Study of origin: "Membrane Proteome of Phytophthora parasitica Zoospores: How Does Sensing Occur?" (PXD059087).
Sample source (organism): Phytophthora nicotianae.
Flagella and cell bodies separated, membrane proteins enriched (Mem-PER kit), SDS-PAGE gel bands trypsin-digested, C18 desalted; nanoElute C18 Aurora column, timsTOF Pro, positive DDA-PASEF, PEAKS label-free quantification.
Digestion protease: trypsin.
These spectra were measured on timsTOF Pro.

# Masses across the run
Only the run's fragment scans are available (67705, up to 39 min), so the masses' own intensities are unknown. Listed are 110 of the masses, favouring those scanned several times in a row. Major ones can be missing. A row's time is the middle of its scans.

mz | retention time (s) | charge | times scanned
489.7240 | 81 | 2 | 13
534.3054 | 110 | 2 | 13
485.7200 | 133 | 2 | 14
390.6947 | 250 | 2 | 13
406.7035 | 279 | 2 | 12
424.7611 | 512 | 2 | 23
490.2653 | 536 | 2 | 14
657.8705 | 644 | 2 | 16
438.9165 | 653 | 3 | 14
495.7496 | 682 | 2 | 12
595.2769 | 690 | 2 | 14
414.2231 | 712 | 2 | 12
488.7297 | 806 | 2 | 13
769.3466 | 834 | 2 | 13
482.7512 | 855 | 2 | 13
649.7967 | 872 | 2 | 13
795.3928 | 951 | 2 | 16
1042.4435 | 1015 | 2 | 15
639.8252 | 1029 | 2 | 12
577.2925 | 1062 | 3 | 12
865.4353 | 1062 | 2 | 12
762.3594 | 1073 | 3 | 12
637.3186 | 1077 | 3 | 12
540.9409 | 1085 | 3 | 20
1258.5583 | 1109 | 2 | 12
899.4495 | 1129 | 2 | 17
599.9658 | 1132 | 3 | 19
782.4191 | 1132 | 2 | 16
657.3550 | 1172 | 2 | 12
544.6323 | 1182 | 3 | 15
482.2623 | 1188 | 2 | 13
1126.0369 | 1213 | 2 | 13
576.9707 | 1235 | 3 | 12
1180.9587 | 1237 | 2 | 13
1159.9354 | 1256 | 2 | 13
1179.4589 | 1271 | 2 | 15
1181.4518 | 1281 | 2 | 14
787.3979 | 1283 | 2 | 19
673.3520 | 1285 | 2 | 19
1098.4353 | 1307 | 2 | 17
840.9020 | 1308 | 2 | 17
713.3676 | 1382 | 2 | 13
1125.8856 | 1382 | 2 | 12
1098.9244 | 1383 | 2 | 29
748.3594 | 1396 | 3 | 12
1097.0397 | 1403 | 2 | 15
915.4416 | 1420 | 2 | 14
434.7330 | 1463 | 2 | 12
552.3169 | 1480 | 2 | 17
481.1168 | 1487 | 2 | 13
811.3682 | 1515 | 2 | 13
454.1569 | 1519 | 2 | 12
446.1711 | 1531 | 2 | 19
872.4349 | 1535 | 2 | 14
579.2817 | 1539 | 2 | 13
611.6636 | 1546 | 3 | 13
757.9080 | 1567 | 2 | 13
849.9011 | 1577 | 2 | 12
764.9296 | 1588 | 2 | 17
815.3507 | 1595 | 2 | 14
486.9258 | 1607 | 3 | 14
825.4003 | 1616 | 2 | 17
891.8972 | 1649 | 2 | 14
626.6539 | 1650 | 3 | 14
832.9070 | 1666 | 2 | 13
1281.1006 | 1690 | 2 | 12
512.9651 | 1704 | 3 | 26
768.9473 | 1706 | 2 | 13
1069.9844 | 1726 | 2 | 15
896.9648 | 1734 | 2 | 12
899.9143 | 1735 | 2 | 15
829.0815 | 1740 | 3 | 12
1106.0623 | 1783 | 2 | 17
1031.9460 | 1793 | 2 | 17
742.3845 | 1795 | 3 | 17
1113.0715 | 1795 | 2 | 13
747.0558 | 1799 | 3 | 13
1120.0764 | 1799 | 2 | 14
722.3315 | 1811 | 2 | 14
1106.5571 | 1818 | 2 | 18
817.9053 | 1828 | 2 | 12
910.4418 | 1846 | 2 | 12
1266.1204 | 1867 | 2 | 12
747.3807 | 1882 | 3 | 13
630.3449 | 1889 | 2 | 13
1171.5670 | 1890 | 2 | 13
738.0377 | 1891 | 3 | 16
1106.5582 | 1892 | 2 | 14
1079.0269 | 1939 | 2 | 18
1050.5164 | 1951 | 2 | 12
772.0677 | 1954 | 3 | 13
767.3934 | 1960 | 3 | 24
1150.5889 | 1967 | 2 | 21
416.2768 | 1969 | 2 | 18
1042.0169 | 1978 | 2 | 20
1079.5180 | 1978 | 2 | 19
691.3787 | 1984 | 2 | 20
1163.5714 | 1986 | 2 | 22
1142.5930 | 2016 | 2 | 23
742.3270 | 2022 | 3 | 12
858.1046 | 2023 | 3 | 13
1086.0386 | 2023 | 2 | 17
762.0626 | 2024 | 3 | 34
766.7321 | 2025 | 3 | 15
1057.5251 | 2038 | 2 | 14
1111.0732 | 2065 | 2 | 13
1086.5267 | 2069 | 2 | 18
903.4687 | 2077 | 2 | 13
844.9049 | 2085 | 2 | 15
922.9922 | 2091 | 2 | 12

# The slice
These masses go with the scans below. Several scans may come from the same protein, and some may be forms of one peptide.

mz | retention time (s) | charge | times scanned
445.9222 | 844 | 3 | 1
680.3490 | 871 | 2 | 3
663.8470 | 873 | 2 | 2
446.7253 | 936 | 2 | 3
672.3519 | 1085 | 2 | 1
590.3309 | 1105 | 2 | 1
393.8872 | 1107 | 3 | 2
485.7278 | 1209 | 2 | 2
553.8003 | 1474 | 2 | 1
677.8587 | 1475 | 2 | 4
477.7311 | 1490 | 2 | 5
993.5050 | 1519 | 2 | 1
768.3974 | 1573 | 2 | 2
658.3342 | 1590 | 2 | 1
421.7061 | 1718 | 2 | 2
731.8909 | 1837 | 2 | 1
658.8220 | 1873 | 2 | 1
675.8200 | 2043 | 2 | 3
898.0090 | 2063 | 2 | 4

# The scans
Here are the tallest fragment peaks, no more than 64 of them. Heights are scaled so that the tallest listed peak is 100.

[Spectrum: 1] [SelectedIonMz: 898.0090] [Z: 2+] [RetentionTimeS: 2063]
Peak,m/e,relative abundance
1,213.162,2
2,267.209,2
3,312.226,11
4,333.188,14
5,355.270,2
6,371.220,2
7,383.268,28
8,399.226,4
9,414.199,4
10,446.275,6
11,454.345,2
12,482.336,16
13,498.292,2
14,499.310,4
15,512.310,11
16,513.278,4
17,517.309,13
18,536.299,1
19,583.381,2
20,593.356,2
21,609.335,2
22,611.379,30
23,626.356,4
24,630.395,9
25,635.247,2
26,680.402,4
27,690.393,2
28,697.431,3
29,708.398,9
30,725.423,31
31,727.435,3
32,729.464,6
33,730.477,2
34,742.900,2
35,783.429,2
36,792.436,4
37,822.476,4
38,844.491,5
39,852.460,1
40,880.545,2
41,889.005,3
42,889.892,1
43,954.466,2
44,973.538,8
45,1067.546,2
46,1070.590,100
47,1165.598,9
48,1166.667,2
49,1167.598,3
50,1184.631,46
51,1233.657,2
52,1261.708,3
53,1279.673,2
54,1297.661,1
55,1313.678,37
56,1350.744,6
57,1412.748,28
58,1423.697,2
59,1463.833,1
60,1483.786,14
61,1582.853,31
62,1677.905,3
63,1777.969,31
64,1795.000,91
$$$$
Fragment ions: 333.188 -> y(3) +SAR, 446.275 -> y(4) +I, 517.309 -> y(5) +A, 630.395 -> y(6) +I, 729.464 -> y(7) +V, 844.491 -> y(8) +D, 973.538 -> y(9) +E, 1070.590 -> y(10) +P, 1184.631 -> y(11) +N, 1313.678 -> y(12) +E, 1412.748 -> y(13) +V, 1483.786 -> y(14) +A, 1582.853 -> y(15) +V, 213.162 -> b(2) +VI, 312.226 -> b(3) +V, 383.268 -> b(4) +A, 482.336 -> b(5) +V, 611.379 -> b(6) +E, 725.423 -> b(7) +N, 822.476 -> b(8) +P, 1167.598 -> y(11)-NH3, 1677.905 -> y(16)-H2O, 708.398 -> b(7)-NH3, 355.270 -> a(4), 583.381 -> a(6), 697.431 -> a(7), 889.005 -> precursor-H2O++, 1795.000 -> precursor, 399.226 -> int VAVE, 414.199 -> int AVEN
Best hit: VIVAVENPEDVIAISAR
Assignment confidence: secure
Other candidates: none in contention
Source protein: Small ribosomal subunit protein uS2 (AM588_10002603, A0A0W8CTG1)

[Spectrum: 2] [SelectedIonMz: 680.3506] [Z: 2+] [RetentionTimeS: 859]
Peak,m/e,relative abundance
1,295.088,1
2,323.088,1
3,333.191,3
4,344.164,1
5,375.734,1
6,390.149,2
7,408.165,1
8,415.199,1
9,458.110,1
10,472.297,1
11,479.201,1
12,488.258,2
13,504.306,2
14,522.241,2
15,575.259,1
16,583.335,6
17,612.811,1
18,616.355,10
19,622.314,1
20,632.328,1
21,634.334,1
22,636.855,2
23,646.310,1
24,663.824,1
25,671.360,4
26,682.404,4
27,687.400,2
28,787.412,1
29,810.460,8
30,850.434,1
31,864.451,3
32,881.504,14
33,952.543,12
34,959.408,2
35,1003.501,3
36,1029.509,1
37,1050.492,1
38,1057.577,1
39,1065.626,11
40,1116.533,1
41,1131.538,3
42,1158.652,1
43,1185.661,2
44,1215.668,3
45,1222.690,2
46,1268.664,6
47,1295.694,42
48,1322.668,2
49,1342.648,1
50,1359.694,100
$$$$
Fragment ions: 333.191 -> y(3) +GTR, 583.335 -> y(5) +HI, 682.404 -> y(6) +V, 810.460 -> y(7) +Q, 881.504 -> y(8) +A, 952.543 -> y(9) +A, 1065.626 -> y(10) +L, 408.165 -> b(3) +M(ox)M(ox)L, 479.201 -> b(4) +A, 344.164 -> b(3)-CH4SO, 390.149 -> b(3)-H2O, 850.434 -> b(8)-CH4SO, 1359.694 -> precursor
Best hit: M(ox)M(ox)LAAQVHIGTR
Assignment confidence: secure
Other candidates: none in contention
Source protein: Small ribosomal subunit protein uS2 (AM588_10002603, A0A0W8CTG1)

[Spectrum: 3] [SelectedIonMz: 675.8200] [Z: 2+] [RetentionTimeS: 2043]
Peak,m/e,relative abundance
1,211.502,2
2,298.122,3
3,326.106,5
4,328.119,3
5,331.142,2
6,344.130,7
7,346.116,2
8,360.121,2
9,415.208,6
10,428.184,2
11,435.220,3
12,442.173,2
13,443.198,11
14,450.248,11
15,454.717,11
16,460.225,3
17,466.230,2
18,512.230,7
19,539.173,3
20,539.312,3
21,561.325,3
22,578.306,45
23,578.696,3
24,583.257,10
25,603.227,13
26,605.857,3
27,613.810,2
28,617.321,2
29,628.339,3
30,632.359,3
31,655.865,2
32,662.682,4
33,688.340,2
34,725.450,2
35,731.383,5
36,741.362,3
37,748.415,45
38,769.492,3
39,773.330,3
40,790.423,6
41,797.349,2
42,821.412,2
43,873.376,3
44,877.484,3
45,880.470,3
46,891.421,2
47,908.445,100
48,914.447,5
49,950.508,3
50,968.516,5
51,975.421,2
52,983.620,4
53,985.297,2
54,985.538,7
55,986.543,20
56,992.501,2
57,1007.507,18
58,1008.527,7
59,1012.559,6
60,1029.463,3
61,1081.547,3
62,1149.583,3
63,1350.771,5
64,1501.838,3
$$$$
Fragment ions: 450.248 -> y(3) +QFR, 578.306 -> y(4) +Q, 748.415 -> y(6) +AV, 908.445 -> y(7) +C(cam), 454.717 -> y(7)++, 1007.507 -> y(8) +V, 344.130 -> b(3) +C(pyrocam)TV, 443.198 -> b(4) +V, 603.227 -> b(5) +C(cam), 773.330 -> b(7) +AV, 1029.463 -> b(9) +QQ, 731.383 -> y(6)-NH3, 891.421 -> y(7)-NH3, 331.142 -> int VC(cam)A, 460.225 -> int TVVC(cam)
Best hit: C(pyrocam)TVVC(cam)AVQQFR
Assignment confidence: favoured
Other candidates: none in contention
Source protein: Protein XRP2 (L914_00690, W2P5V4), if the peptide is right

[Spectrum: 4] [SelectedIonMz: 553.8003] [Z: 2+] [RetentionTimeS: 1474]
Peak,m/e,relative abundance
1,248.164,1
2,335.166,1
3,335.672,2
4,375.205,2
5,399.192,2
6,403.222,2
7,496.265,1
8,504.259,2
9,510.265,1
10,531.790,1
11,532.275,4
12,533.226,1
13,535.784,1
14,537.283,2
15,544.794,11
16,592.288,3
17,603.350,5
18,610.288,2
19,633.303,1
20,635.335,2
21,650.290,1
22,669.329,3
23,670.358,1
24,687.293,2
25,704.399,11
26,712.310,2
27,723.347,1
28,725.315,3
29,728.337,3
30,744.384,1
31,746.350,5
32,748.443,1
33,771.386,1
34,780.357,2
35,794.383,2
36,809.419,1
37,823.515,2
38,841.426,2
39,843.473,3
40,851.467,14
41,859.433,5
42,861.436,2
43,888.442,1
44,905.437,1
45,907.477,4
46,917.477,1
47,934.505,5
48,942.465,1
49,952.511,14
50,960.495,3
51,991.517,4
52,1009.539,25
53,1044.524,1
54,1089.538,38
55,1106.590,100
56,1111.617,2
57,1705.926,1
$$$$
Fragment ions: 248.164 -> y(2) +TK, 603.350 -> y(5) +NQI, 704.399 -> y(6) +T, 851.467 -> y(7) +F, 952.511 -> y(8) +T, 1009.539 -> y(9) +G, 746.350 -> b(7), 859.433 -> b(8) +I, 960.495 -> b(9) +T, 934.505 -> y(8)-H2O, 991.517 -> y(9)-H2O, 496.265 -> y(9)-H2O++, 728.337 -> b(7)-H2O, 841.426 -> b(8)-H2O, 942.465 -> b(9)-H2O, 544.794 -> precursor-H2O++, 1106.590 -> precursor
Best hit: PGTFTNQITK
Assignment confidence: secure
Other candidates: none in contention
Source protein: Small ribosomal subunit protein uS2 (AM588_10002603, A0A0W8CTG1)

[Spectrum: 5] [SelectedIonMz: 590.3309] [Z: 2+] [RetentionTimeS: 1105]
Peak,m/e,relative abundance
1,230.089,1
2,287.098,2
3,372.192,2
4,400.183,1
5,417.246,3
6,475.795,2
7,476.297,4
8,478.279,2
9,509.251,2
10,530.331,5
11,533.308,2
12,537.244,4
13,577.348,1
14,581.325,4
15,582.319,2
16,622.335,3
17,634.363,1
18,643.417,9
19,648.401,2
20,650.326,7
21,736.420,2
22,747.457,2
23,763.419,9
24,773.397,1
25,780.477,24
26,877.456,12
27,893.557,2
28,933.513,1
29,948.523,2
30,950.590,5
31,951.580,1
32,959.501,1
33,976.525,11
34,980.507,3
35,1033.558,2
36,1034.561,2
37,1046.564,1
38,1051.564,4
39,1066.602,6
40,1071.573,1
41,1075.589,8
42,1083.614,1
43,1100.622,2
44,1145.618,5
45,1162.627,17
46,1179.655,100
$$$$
Fragment ions: 417.246 -> y(4), 530.331 -> y(5) +I, 643.417 -> y(6) +I, 780.477 -> y(7) +H, 893.557 -> y(8) +I, 950.590 -> y(9) +G, 475.795 -> y(9)++, 533.308 -> y(10)++ +D, 287.098 -> b(3) +NDG, 400.183 -> b(4) +I, 537.244 -> b(5) +H, 650.326 -> b(6) +I, 763.419 -> b(7) +I, 877.456 -> b(8) +N, 976.525 -> b(9) +V, 1033.558 -> b(10) +G, 959.501 -> b(9)-NH3, 372.192 -> a(4), 509.251 -> a(5), 622.335 -> a(6), 581.325 -> precursor-H2O++, 1179.655 -> precursor, 478.279 -> int HIIN, 1034.561 -> b(10) isotope
Best hit: NDGIHIINVGK
Assignment confidence: secure
Other candidates: none in contention
Source protein: Small ribosomal subunit protein uS2 (AM588_10002603, A0A0W8CTG1)

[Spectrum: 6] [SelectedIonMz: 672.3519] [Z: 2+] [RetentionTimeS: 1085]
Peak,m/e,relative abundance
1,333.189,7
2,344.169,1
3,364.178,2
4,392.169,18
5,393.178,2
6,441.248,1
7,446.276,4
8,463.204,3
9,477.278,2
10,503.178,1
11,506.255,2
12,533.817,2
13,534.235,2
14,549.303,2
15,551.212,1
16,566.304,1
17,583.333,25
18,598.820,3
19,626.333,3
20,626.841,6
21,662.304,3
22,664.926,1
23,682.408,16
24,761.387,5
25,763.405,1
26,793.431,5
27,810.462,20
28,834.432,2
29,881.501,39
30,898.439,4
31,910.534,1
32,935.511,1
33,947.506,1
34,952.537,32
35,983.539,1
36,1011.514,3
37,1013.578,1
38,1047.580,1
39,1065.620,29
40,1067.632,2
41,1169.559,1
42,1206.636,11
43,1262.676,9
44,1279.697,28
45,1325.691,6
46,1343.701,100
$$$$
Compared with scan 2, this peptide measures about 16.00 Da lighter. Recurring here: scan 2's y(3), y(5), y(6), y(7), y(8), y(9) and y(10). Shifted by that mass: scan 2's b(3) to 392.169, b(4) to 463.204.
Fragment ions: 333.189 -> y(3) +GTR, 446.276 -> y(4) +I, 583.333 -> y(5) +H, 682.408 -> y(6) +V, 810.462 -> y(7) +Q, 881.501 -> y(8) +A, 441.248 -> y(8)++, 952.537 -> y(9) +A, 1065.620 -> y(10) +L, 392.169 -> b(3) +MM(ox)L, 463.204 -> b(4) +A, 534.235 -> b(5) +A, 662.304 -> b(6) +Q, 898.439 -> b(8) +VH, 1011.514 -> b(9) +I, 506.255 -> b(9)++, 566.304 -> y(5)-NH3, 793.431 -> y(7)-NH3, 935.511 -> y(9)-NH3, 834.432 -> b(8)-CH4SO, 364.178 -> a(3), 1343.701 -> precursor
Best hit: MM(ox)LAAQVHIGTR
Assignment confidence: uncertain
Other candidates: M(ox)MLAAQVHIGTR (uncertain)
Same sequence; the site is what is uncertain.
Source protein: Small ribosomal subunit protein uS2 (AM588_10002603, A0A0W8CTG1)

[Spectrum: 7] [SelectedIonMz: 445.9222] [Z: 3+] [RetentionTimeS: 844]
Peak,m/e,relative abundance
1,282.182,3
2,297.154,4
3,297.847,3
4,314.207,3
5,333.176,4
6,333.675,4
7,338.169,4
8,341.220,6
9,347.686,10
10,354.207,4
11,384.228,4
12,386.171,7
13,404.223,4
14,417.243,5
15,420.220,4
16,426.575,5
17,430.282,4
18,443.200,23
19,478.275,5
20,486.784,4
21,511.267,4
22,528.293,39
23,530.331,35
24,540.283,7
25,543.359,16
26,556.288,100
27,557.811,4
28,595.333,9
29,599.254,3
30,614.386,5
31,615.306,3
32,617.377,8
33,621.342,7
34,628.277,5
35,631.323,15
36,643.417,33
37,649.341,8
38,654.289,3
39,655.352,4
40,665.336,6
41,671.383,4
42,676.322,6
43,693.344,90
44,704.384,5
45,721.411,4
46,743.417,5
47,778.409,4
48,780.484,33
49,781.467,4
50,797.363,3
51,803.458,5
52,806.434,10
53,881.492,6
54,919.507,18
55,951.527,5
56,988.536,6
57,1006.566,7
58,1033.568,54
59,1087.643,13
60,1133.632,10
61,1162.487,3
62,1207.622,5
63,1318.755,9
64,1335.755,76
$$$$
Compared with scan 5, the neutral mass is about 156.10 Da heavier. The peaks in common include that scan's y(4), y(5), y(6) and y(7). Moved by the same mass: that scan's b(3) to 443.200 (b(4) here), b(4) to 556.288 (b(5) here), b(5) to 693.344 (b(6) here), b(6) to 806.434 (b(7) here), b(7) to 919.507 (b(8) here).
Fragment ions: 417.243 -> y(4), 530.331 -> y(5) +I, 643.417 -> y(6) +I, 780.484 -> y(7) +H, 386.171 -> b(3) +RND, 443.200 -> b(4) +G, 556.288 -> b(5) +I, 693.344 -> b(6) +H, 806.434 -> b(7) +I, 919.507 -> b(8) +I, 1033.568 -> b(9) +N, 595.333 -> b(11)++ +VG, 676.322 -> b(6)-NH3, 338.169 -> b(6)-H2O++, 557.811 -> b(10)-H2O++, 528.293 -> a(5), 1335.755 -> precursor, 341.220 -> int IIN, 384.228 -> int INVG
Best hit: RNDGIHIINVGK
Assignment confidence: secure
Other candidates: none in contention
Source protein: Small ribosomal subunit protein uS2 (AM588_10002603, A0A0W8CTG1)

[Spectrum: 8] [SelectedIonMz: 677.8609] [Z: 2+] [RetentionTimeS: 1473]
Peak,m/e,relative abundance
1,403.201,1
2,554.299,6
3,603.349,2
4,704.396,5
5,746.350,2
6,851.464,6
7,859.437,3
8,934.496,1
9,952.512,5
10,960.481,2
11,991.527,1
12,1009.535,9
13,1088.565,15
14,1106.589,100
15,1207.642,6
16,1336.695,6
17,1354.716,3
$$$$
Relative to scan 4, the neutral mass is about 248.12 Da heavier. The peaks in common include that scan's y(5), y(6), y(7), y(8) and y(9).
Fragment ions: 603.349 -> y(5), 704.396 -> y(6) +T, 851.464 -> y(7) +F, 952.512 -> y(8) +T, 1009.535 -> y(9) +G, 1106.589 -> y(10) +P, 1207.642 -> y(11) +T, 403.201 -> b(4), 934.496 -> y(8)-H2O, 991.527 -> y(9)-H2O
Best hit: FTPGTFTNQITK
Assignment confidence: secure
Other candidates: none in contention
Source protein: Small ribosomal subunit protein uS2 (AM588_10002603, A0A0W8CTG1)

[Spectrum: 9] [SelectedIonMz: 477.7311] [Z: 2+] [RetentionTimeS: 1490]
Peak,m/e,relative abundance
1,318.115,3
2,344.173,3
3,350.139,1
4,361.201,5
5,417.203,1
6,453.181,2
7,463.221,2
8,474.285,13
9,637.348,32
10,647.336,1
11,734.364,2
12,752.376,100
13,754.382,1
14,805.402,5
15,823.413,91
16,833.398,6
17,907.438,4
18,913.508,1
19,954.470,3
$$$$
Fragment ions: 361.201 -> y(2) +WR, 474.285 -> y(3) +I, 637.348 -> y(4) +Y, 752.376 -> y(5) +D, 823.413 -> y(6) +A, 318.115 -> b(3) +MAD, 344.173 -> y(2)-NH3, 734.364 -> y(5)-H2O, 805.402 -> y(6)-H2O, 350.139 -> int ADY, 463.221 -> int ADYI
Best hit: MADYIWR
Assignment confidence: secure
Other candidates: none in contention
Source protein: Small ribosomal subunit protein uS2 (AM588_10002603, A0A0W8CTG1)

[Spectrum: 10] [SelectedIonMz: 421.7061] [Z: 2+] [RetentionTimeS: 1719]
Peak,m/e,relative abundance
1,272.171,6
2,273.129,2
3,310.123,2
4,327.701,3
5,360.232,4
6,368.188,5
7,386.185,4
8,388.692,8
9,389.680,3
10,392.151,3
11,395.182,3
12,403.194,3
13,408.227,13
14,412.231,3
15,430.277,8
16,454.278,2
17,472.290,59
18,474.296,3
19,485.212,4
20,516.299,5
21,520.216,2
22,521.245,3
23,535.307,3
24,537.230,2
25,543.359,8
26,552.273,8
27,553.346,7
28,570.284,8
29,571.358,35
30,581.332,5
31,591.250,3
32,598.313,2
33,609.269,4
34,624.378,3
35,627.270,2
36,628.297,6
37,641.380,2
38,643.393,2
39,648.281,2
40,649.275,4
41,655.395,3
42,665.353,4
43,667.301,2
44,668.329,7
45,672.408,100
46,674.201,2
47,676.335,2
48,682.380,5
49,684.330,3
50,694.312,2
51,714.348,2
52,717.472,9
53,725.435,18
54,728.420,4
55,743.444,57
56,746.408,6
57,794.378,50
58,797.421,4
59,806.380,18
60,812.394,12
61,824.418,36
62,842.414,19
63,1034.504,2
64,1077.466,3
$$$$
Fragment ions: -
Best hit: no peptide assigned

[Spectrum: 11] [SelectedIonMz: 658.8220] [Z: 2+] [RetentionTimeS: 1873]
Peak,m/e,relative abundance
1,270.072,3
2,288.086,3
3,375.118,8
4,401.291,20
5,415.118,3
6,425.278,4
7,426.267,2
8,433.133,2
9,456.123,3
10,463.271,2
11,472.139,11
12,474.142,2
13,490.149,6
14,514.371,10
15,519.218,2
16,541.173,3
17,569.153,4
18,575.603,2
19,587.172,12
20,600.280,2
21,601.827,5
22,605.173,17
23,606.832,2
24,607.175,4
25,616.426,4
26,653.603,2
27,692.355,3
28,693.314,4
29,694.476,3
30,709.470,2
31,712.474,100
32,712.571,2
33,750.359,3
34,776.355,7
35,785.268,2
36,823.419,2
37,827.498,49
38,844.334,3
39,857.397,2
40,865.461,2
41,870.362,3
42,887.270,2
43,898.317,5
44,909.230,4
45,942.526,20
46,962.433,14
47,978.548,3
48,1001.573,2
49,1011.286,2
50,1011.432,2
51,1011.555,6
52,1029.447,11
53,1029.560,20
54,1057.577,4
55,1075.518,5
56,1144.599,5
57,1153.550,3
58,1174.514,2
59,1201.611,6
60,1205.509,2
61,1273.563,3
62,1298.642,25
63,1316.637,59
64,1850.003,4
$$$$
Fragment ions: 401.291 -> y(3) +LIR, 514.371 -> y(4) +L, 712.474 -> y(6) +PT, 827.498 -> y(7) +D, 942.526 -> y(8) +D, 1029.560 -> y(9) +S, 1144.599 -> y(10) +D, 1201.611 -> y(11) +G, 288.086 -> b(3) +N(deam)GD, 375.118 -> b(4) +S, 490.149 -> b(5) +D, 605.173 -> b(6) +D, 1029.447 -> b(10), 694.476 -> y(6)-H2O, 1011.555 -> y(9)-H2O, 270.072 -> b(3)-H2O, 472.139 -> b(5)-H2O, 587.172 -> b(6)-H2O, 785.268 -> b(8)-H2O, 1011.432 -> b(10)-H2O, 1316.637 -> precursor, 425.278 -> int PTLL
Best hit: N(deam)GDSDDPTLLIR
Assignment confidence: secure
Other candidates: none in contention
Source protein: Protein XRP2 (L914_00690, W2P5V4)

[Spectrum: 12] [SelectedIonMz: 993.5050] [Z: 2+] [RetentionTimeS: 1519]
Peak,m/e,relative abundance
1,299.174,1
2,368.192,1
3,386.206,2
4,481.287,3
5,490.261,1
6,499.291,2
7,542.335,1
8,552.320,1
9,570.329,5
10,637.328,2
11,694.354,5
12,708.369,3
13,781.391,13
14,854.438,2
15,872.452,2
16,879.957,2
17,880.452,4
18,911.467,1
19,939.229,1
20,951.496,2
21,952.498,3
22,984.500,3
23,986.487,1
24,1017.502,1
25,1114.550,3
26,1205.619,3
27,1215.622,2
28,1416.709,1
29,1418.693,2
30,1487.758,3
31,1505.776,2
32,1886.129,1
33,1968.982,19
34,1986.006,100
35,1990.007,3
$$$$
Fragment ions: 490.261 -> y(4), 637.328 -> y(5) +F, 694.354 -> y(6) +G, 781.391 -> y(7) +S, 880.452 -> y(8) +V, 951.496 -> y(9) +A, 1114.550 -> y(10) +Y, 1215.622 -> y(11) +T, 1416.709 -> y(13) +SN, 879.957 -> y(17)++, 299.174 -> b(3) +VQA, 386.206 -> b(4) +S, 499.291 -> b(5) +I, 570.329 -> b(6) +A, 872.452 -> b(9) +SNT, 1205.619 -> b(12) +YAV, 368.192 -> b(4)-H2O, 481.287 -> b(5)-H2O, 552.320 -> b(6)-H2O, 854.438 -> b(9)-H2O, 1017.502 -> b(10)-H2O, 542.335 -> a(6), 984.500 -> precursor-H2O++, 1986.006 -> precursor
Best hit: VQASIASNTYAVSGFNQTK
Assignment confidence: secure
Other candidates: none in contention
Source protein: Nascent polypeptide-associated complex subunit beta (AM587_10013842, W2N8G0)

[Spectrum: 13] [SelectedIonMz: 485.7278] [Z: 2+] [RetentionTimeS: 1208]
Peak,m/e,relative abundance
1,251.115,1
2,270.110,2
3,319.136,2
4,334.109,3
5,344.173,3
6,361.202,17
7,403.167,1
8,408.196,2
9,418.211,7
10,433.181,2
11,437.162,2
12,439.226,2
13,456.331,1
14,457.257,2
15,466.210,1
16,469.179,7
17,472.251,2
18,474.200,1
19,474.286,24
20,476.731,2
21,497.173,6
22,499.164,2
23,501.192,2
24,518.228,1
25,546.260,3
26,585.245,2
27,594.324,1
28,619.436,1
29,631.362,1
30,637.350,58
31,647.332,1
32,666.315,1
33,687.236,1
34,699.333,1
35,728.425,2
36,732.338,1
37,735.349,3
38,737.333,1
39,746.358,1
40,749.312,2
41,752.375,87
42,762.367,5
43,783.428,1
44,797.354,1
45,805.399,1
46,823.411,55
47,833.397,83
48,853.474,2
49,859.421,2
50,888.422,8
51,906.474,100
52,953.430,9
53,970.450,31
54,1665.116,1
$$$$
Relative to scan 9, the neutral mass is about 15.99 Da heavier. The peaks in common include that scan's y(2), y(3), y(4), y(5) and y(6). Moved by the same mass: that scan's b(3) to 334.109.
Fragment ions: 361.202 -> y(2) +WR, 474.286 -> y(3) +I, 637.350 -> y(4) +Y, 752.375 -> y(5) +D, 823.411 -> y(6) +A, 334.109 -> b(3) +M(ox)AD, 497.173 -> b(4) +Y, 344.173 -> y(2)-NH3, 457.257 -> y(3)-NH3, 735.349 -> y(5)-NH3, 805.399 -> y(6)-H2O, 270.110 -> b(3)-CH4SO, 546.260 -> b(5)-CH4SO, 732.338 -> b(6)-CH4SO, 469.179 -> a(4), 970.450 -> precursor
Best hit: M(ox)ADYIWR
Assignment confidence: secure
Other candidates: none in contention
Source protein: Small ribosomal subunit protein uS2 (AM588_10002603, A0A0W8CTG1)

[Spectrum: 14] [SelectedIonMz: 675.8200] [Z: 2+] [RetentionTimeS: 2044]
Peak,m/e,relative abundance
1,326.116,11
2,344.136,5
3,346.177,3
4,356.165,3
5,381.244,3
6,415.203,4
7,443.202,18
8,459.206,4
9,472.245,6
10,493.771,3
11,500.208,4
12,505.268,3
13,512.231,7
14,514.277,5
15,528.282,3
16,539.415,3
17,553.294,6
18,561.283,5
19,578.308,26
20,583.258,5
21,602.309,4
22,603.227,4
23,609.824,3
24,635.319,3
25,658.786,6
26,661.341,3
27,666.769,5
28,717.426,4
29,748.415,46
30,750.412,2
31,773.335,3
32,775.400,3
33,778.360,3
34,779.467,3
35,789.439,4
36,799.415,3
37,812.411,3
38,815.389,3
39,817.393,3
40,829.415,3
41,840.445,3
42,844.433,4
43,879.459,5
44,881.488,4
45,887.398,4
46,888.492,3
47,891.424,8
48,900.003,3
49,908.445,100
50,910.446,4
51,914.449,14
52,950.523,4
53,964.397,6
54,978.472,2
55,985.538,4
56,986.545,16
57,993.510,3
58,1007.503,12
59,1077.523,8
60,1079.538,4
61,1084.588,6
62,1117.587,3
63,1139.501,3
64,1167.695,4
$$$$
Fragment ions: 578.308 -> y(4), 748.415 -> y(6) +AV, 908.445 -> y(7) +C(cam), 1007.503 -> y(8) +V, 443.202 -> b(4), 603.227 -> b(5) +C(cam), 773.335 -> b(7) +AV, 561.283 -> y(4)-NH3, 891.424 -> y(7)-NH3, 326.116 -> b(3)-H2O, 415.203 -> a(4), 459.206 -> int C(cam)AVQ
Best hit: C(pyrocam)TVVC(cam)AVQQFR
Assignment confidence: uncertain
Other candidates: none in contention
Source protein: Protein XRP2 (L914_00690, W2P5V4), if the peptide is right

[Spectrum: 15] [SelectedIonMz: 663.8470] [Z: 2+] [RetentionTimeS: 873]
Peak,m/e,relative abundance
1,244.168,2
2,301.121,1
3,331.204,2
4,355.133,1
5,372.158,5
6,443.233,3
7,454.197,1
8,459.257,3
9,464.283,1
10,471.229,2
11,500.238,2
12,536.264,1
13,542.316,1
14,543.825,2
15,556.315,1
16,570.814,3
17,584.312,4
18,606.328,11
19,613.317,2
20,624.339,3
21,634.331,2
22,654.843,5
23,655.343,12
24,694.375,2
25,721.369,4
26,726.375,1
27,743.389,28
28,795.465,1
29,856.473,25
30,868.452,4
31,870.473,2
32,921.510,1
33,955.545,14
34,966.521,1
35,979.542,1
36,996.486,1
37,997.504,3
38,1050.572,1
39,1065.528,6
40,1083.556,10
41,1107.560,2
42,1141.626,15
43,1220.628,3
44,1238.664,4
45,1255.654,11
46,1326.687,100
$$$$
Fragment ions: 244.168 -> y(2) +PK, 331.204 -> y(3) +S, 459.257 -> y(4) +Q, 606.328 -> y(5) +F, 743.389 -> y(6) +H, 856.473 -> y(7) +I, 955.545 -> y(8) +V, 542.316 -> y(9)++ +Q, 570.814 -> y(10)++ +G, 1255.654 -> y(11) +D, 372.158 -> b(4), 471.229 -> b(5) +V, 584.312 -> b(6) +I, 721.369 -> b(7) +H, 868.452 -> b(8) +F, 996.486 -> b(9) +Q, 726.375 -> y(6)-NH3, 355.133 -> b(4)-NH3, 454.197 -> b(5)-NH3, 1065.528 -> b(10)-H2O, 556.315 -> a(6), 654.843 -> precursor-H2O++, 655.343 -> precursor-NH3++, 1326.687 -> precursor
Best hit: ADGQVIHFQSPK
Assignment confidence: secure
Other candidates: none in contention
Source protein: Nascent polypeptide-associated complex subunit beta (AM587_10013842, W2N8G0)

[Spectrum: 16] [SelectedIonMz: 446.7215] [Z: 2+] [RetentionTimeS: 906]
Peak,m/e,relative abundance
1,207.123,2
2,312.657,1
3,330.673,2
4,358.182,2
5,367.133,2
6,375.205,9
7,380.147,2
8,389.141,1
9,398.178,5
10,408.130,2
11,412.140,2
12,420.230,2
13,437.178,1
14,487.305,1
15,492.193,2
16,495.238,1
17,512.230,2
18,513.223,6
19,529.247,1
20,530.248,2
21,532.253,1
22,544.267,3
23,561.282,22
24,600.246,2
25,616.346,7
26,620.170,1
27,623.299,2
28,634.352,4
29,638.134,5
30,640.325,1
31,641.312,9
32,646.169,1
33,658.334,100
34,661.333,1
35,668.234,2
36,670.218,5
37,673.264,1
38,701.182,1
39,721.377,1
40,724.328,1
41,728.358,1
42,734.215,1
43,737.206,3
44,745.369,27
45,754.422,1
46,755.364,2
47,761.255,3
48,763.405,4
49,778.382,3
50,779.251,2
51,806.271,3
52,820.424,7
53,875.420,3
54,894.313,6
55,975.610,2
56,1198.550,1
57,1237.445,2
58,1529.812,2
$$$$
Fragment ions: 375.205 -> y(3) +NNK, 561.282 -> y(4) +W, 658.334 -> y(5) +P, 745.369 -> y(6) +S, 641.312 -> y(5)-NH3
Best hit: FSPWNNK
Assignment confidence: secure
Other candidates: none in contention
Source protein: Protein XRP2 (L914_00690, W2P5V4)

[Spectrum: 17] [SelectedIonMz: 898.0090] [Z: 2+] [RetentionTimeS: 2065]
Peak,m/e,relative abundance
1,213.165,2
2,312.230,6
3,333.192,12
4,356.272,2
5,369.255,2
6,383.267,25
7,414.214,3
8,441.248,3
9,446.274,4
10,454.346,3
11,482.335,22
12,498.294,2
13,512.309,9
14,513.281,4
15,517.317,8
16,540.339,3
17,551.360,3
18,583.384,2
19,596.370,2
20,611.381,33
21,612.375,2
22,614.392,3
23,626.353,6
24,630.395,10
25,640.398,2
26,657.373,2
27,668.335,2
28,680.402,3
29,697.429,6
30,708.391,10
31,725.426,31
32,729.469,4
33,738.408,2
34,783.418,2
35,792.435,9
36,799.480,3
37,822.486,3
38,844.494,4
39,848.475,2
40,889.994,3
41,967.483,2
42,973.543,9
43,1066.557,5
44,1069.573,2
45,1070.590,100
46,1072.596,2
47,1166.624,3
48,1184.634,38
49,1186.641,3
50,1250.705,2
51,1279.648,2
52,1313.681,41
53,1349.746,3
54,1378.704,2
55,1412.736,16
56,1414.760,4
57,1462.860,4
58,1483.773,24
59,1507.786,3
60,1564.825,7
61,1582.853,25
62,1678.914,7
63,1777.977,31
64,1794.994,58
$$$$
The same precursor as scan 1 and at about the same time. Shared peaks include scan 1's y(8), y(9), y(10), y(11), y(12), y(13), y(14) and y(15).
Fragment ions: 333.192 -> y(3) +SAR, 446.274 -> y(4) +I, 517.317 -> y(5) +A, 630.395 -> y(6) +I, 729.469 -> y(7) +V, 844.494 -> y(8) +D, 973.543 -> y(9) +E, 1070.590 -> y(10) +P, 1184.634 -> y(11) +N, 1313.681 -> y(12) +E, 1412.736 -> y(13) +V, 1483.773 -> y(14) +A, 1582.853 -> y(15) +V, 848.475 -> y(16)++ +I, 213.165 -> b(2) +VI, 312.230 -> b(3) +V, 383.267 -> b(4) +A, 482.335 -> b(5) +V, 611.381 -> b(6) +E, 725.426 -> b(7) +N, 822.486 -> b(8) +P, 1066.557 -> b(10) +ED, 1349.746 -> b(13) +VIA, 612.375 -> y(6)-H2O, 1166.624 -> y(11)-H2O, 1564.825 -> y(15)-H2O, 783.418 -> y(15)-NH3++, 1678.914 -> y(16)-NH3, 708.391 -> b(7)-NH3, 583.384 -> a(6), 697.429 -> a(7)
Best hit: VIVAVENPEDVIAISAR
Assignment confidence: secure
Other candidates: none in contention
Source protein: Small ribosomal subunit protein uS2 (AM588_10002603, A0A0W8CTG1)

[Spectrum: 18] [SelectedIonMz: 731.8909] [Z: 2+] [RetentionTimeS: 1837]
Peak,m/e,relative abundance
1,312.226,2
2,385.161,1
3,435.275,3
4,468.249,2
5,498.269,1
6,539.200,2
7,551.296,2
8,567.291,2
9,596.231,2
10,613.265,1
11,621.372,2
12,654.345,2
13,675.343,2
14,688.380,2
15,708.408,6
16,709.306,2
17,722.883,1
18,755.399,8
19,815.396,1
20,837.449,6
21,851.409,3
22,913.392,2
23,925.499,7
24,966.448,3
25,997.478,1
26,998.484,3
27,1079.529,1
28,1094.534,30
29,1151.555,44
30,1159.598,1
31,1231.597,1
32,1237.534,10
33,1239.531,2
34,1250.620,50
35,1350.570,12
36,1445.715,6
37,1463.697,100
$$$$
Fragment ions: 435.275 -> y(3) +FLR, 621.372 -> y(5) +SV, 708.408 -> y(6) +S, 837.449 -> y(7) +E, 997.478 -> y(8) +C(cam), 1094.534 -> y(9) +P, 1151.555 -> y(10) +G, 1250.620 -> y(11) +V, 675.343 -> y(12)++ +V, 312.226 -> b(3) +IVV, 722.883 -> precursor-H2O++
Best hit: IVVGPC(cam)ESSVFLR
Assignment confidence: secure
Other candidates: none in contention
Source protein: Protein XRP2 (L914_00690, W2P5V4)

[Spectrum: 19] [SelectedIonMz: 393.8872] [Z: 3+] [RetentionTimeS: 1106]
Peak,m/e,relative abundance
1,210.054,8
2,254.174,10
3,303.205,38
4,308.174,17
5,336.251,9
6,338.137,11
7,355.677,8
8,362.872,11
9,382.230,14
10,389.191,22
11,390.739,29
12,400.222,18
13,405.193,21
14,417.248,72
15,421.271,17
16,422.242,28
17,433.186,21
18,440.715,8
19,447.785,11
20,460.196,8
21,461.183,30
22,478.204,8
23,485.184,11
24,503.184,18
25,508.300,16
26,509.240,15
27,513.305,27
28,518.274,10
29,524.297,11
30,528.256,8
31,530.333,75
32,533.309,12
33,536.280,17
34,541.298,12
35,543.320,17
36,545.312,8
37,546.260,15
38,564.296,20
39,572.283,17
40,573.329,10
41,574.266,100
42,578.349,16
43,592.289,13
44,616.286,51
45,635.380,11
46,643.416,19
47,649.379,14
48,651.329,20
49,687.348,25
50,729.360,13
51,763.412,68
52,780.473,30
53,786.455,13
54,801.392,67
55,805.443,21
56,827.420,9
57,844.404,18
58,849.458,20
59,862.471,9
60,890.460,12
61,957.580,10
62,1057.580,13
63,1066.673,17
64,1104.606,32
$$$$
Same neutral mass as scan 5, at another charge and at about the same time. Shared peaks include scan 5's b(7), y(4), y(5), y(6), y(7) and y(10)++.
Fragment ions: 303.205 -> y(3) +VGK, 417.248 -> y(4) +N, 530.333 -> y(5) +I, 643.416 -> y(6) +I, 780.473 -> y(7) +H, 390.739 -> y(7)++, 533.309 -> y(10)++ +DGI, 763.412 -> b(7), 400.222 -> y(4)-NH3, 513.305 -> y(5)-NH3, 382.230 -> y(7)-NH3++, 524.297 -> y(10)-H2O++, 308.174 -> int GIH
Best hit: NDGIHIINVGK
Assignment confidence: secure
Other candidates: none in contention
Source protein: Small ribosomal subunit protein uS2 (AM588_10002603, A0A0W8CTG1)

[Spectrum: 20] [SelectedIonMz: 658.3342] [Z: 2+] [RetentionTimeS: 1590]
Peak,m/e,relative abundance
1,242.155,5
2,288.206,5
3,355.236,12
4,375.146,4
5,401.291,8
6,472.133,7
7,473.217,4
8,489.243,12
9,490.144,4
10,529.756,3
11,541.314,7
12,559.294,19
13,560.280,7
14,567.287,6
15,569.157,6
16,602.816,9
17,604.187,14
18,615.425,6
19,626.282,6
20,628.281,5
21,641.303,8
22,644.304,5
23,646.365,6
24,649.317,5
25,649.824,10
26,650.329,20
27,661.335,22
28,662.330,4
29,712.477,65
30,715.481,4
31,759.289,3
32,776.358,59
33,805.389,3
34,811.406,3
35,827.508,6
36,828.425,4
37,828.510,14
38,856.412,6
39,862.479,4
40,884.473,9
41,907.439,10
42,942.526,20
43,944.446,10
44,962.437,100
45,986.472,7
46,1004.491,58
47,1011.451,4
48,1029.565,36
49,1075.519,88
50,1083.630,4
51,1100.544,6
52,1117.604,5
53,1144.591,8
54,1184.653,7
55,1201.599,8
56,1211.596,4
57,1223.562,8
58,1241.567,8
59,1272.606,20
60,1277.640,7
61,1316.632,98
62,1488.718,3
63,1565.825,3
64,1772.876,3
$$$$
Relative to scan 11, the neutral mass is about 0.98 Da lighter. The peaks in common include scan 11's y(3), y(6), y(7), y(8), y(9), y(10) and y(11). Moved by the same mass: that scan's b(6) to 604.187.
Fragment ions: 288.206 -> y(2) +IR, 401.291 -> y(3) +L, 615.425 -> y(5) +TL, 712.477 -> y(6) +P, 827.508 -> y(7) +D, 942.526 -> y(8) +D, 1029.565 -> y(9) +S, 1144.591 -> y(10) +D, 1201.599 -> y(11) +G, 604.187 -> b(6), 472.133 -> b(5)-NH3, 1011.451 -> b(10)-NH3, 649.317 -> precursor-H2O++, 649.824 -> precursor-NH3++
Best hit: NGDSDDPTLLIR
Assignment confidence: secure
Other candidates: none in contention
Source protein: Protein XRP2 (L914_00690, W2P5V4)
Apparently also in the isolation window: LQIWDTAGQER (2+), giving 355.236 -> b(3), 489.243 -> y(4), 541.314 -> b(4), 560.280 -> y(5), 661.335 -> y(6), 776.358 -> y(7), 962.437 -> y(8), 1075.519 -> y(9)

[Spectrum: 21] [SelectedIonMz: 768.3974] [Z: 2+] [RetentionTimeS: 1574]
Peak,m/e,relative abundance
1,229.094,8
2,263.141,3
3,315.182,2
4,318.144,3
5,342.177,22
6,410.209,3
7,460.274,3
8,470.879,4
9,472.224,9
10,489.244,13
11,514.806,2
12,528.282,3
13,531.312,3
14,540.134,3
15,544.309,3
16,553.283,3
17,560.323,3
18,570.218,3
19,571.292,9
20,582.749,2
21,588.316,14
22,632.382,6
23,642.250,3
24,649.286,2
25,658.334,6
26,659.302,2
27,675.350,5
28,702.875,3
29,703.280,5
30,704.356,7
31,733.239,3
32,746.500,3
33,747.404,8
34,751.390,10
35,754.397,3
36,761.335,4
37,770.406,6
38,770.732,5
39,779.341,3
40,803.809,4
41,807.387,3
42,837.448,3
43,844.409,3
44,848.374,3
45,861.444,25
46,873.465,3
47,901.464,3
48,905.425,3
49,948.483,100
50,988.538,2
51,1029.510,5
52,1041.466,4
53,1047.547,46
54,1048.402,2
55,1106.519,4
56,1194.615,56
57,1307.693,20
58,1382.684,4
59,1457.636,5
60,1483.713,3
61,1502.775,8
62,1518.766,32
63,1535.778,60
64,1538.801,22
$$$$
Fragment ions: 632.382 -> y(6), 747.404 -> y(7) +D, 861.444 -> y(8) +N, 948.483 -> y(9) +S, 1047.547 -> y(10) +V, 1194.615 -> y(11) +F, 1307.693 -> y(12) +I, 229.094 -> b(2) +NN, 342.177 -> b(3) +I, 489.244 -> b(4) +F, 588.316 -> b(5) +V, 675.350 -> b(6) +S, 844.409 -> y(8)-NH3, 472.224 -> b(4)-NH3, 571.292 -> b(5)-NH3, 560.323 -> a(5), 1535.778 -> precursor
Best hit: NNIFVSNDTATALR
Assignment confidence: secure
Other candidates: none in contention
Source protein: Protein XRP2 (L914_00690, W2P5V4)

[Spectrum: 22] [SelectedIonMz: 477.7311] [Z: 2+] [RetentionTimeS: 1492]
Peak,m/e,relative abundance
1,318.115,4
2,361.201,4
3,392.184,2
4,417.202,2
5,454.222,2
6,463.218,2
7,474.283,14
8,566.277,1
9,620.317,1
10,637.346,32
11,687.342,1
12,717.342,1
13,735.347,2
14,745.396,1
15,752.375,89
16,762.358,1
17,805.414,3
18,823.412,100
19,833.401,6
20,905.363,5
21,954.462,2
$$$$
The same precursor as scan 9 and at about the same time. Recurring here: that scan's b(3), y(2), y(3), y(4), y(5) and y(6).
Fragment ions: 361.201 -> y(2) +WR, 474.283 -> y(3) +I, 637.346 -> y(4) +Y, 752.375 -> y(5) +D, 823.412 -> y(6) +A, 318.115 -> b(3) +MAD, 620.317 -> y(4)-NH3, 735.347 -> y(5)-NH3, 392.184 -> int DYI, 463.218 -> int ADYI
Best hit: MADYIWR
Assignment confidence: secure
Other candidates: none in contention
Source protein: Small ribosomal subunit protein uS2 (AM588_10002603, A0A0W8CTG1)

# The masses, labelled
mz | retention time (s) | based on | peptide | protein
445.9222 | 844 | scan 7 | RNDGIHIINVGK | Small ribosomal subunit protein uS2 (A0A0W8CTG1)
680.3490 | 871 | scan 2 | M(ox)M(ox)LAAQVHIGTR | Small ribosomal subunit protein uS2 (A0A0W8CTG1)
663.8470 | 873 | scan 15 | ADGQVIHFQSPK | Nascent polypeptide-associated complex subunit beta (W2N8G0)
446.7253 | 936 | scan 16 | FSPWNNK | Protein XRP2 (W2P5V4)
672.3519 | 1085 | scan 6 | MM(ox)LAAQVHIGTR (site uncertain) | Small ribosomal subunit protein uS2 (A0A0W8CTG1)
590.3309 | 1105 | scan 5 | NDGIHIINVGK | Small ribosomal subunit protein uS2 (A0A0W8CTG1)
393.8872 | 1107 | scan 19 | NDGIHIINVGK | Small ribosomal subunit protein uS2 (A0A0W8CTG1)
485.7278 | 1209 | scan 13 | M(ox)ADYIWR | Small ribosomal subunit protein uS2 (A0A0W8CTG1)
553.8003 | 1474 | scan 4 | PGTFTNQITK | Small ribosomal subunit protein uS2 (A0A0W8CTG1)
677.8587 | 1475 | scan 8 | FTPGTFTNQITK | Small ribosomal subunit protein uS2 (A0A0W8CTG1)
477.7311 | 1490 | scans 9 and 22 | MADYIWR | Small ribosomal subunit protein uS2 (A0A0W8CTG1)
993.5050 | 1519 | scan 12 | VQASIASNTYAVSGFNQTK | Nascent polypeptide-associated complex subunit beta (W2N8G0)
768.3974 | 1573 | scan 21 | NNIFVSNDTATALR | Protein XRP2 (W2P5V4)
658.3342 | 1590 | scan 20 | NGDSDDPTLLIR | Protein XRP2 (W2P5V4)
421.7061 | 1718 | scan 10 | unassigned | -
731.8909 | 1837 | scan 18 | IVVGPC(cam)ESSVFLR | Protein XRP2 (W2P5V4)
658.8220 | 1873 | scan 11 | N(deam)GDSDDPTLLIR | Protein XRP2 (W2P5V4)
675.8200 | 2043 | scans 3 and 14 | C(pyrocam)TVVC(cam)AVQQFR (uncertain) | Protein XRP2 (W2P5V4), if the peptide is right
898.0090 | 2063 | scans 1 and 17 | VIVAVENPEDVIAISAR | Small ribosomal subunit protein uS2 (A0A0W8CTG1)

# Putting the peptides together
- Scans 1, 2, 4, 5, 6, 7, 8, 9, 13, 17, 19 and 22: 7 peptides of Small ribosomal subunit protein uS2 (AM588_10002603, A0A0W8CTG1). These scans cover residues 11-22, 28-34, 36-47, 58-74 and 97-108 of its 314 residues.
- Scans 11, 16, 18, 20 and 21: 4 peptides of Protein XRP2 (L914_00690, W2P5V4). These scans cover residues 98-110, 171-177, 280-291 and 357-370 of its 383 residues. Scans 3 and 14 may belong here too.
- Scans 12 and 15: 2 peptides of Nascent polypeptide-associated complex subunit beta (AM587_10013842, W2N8G0). These scans cover residues 68-98 of its 162 residues.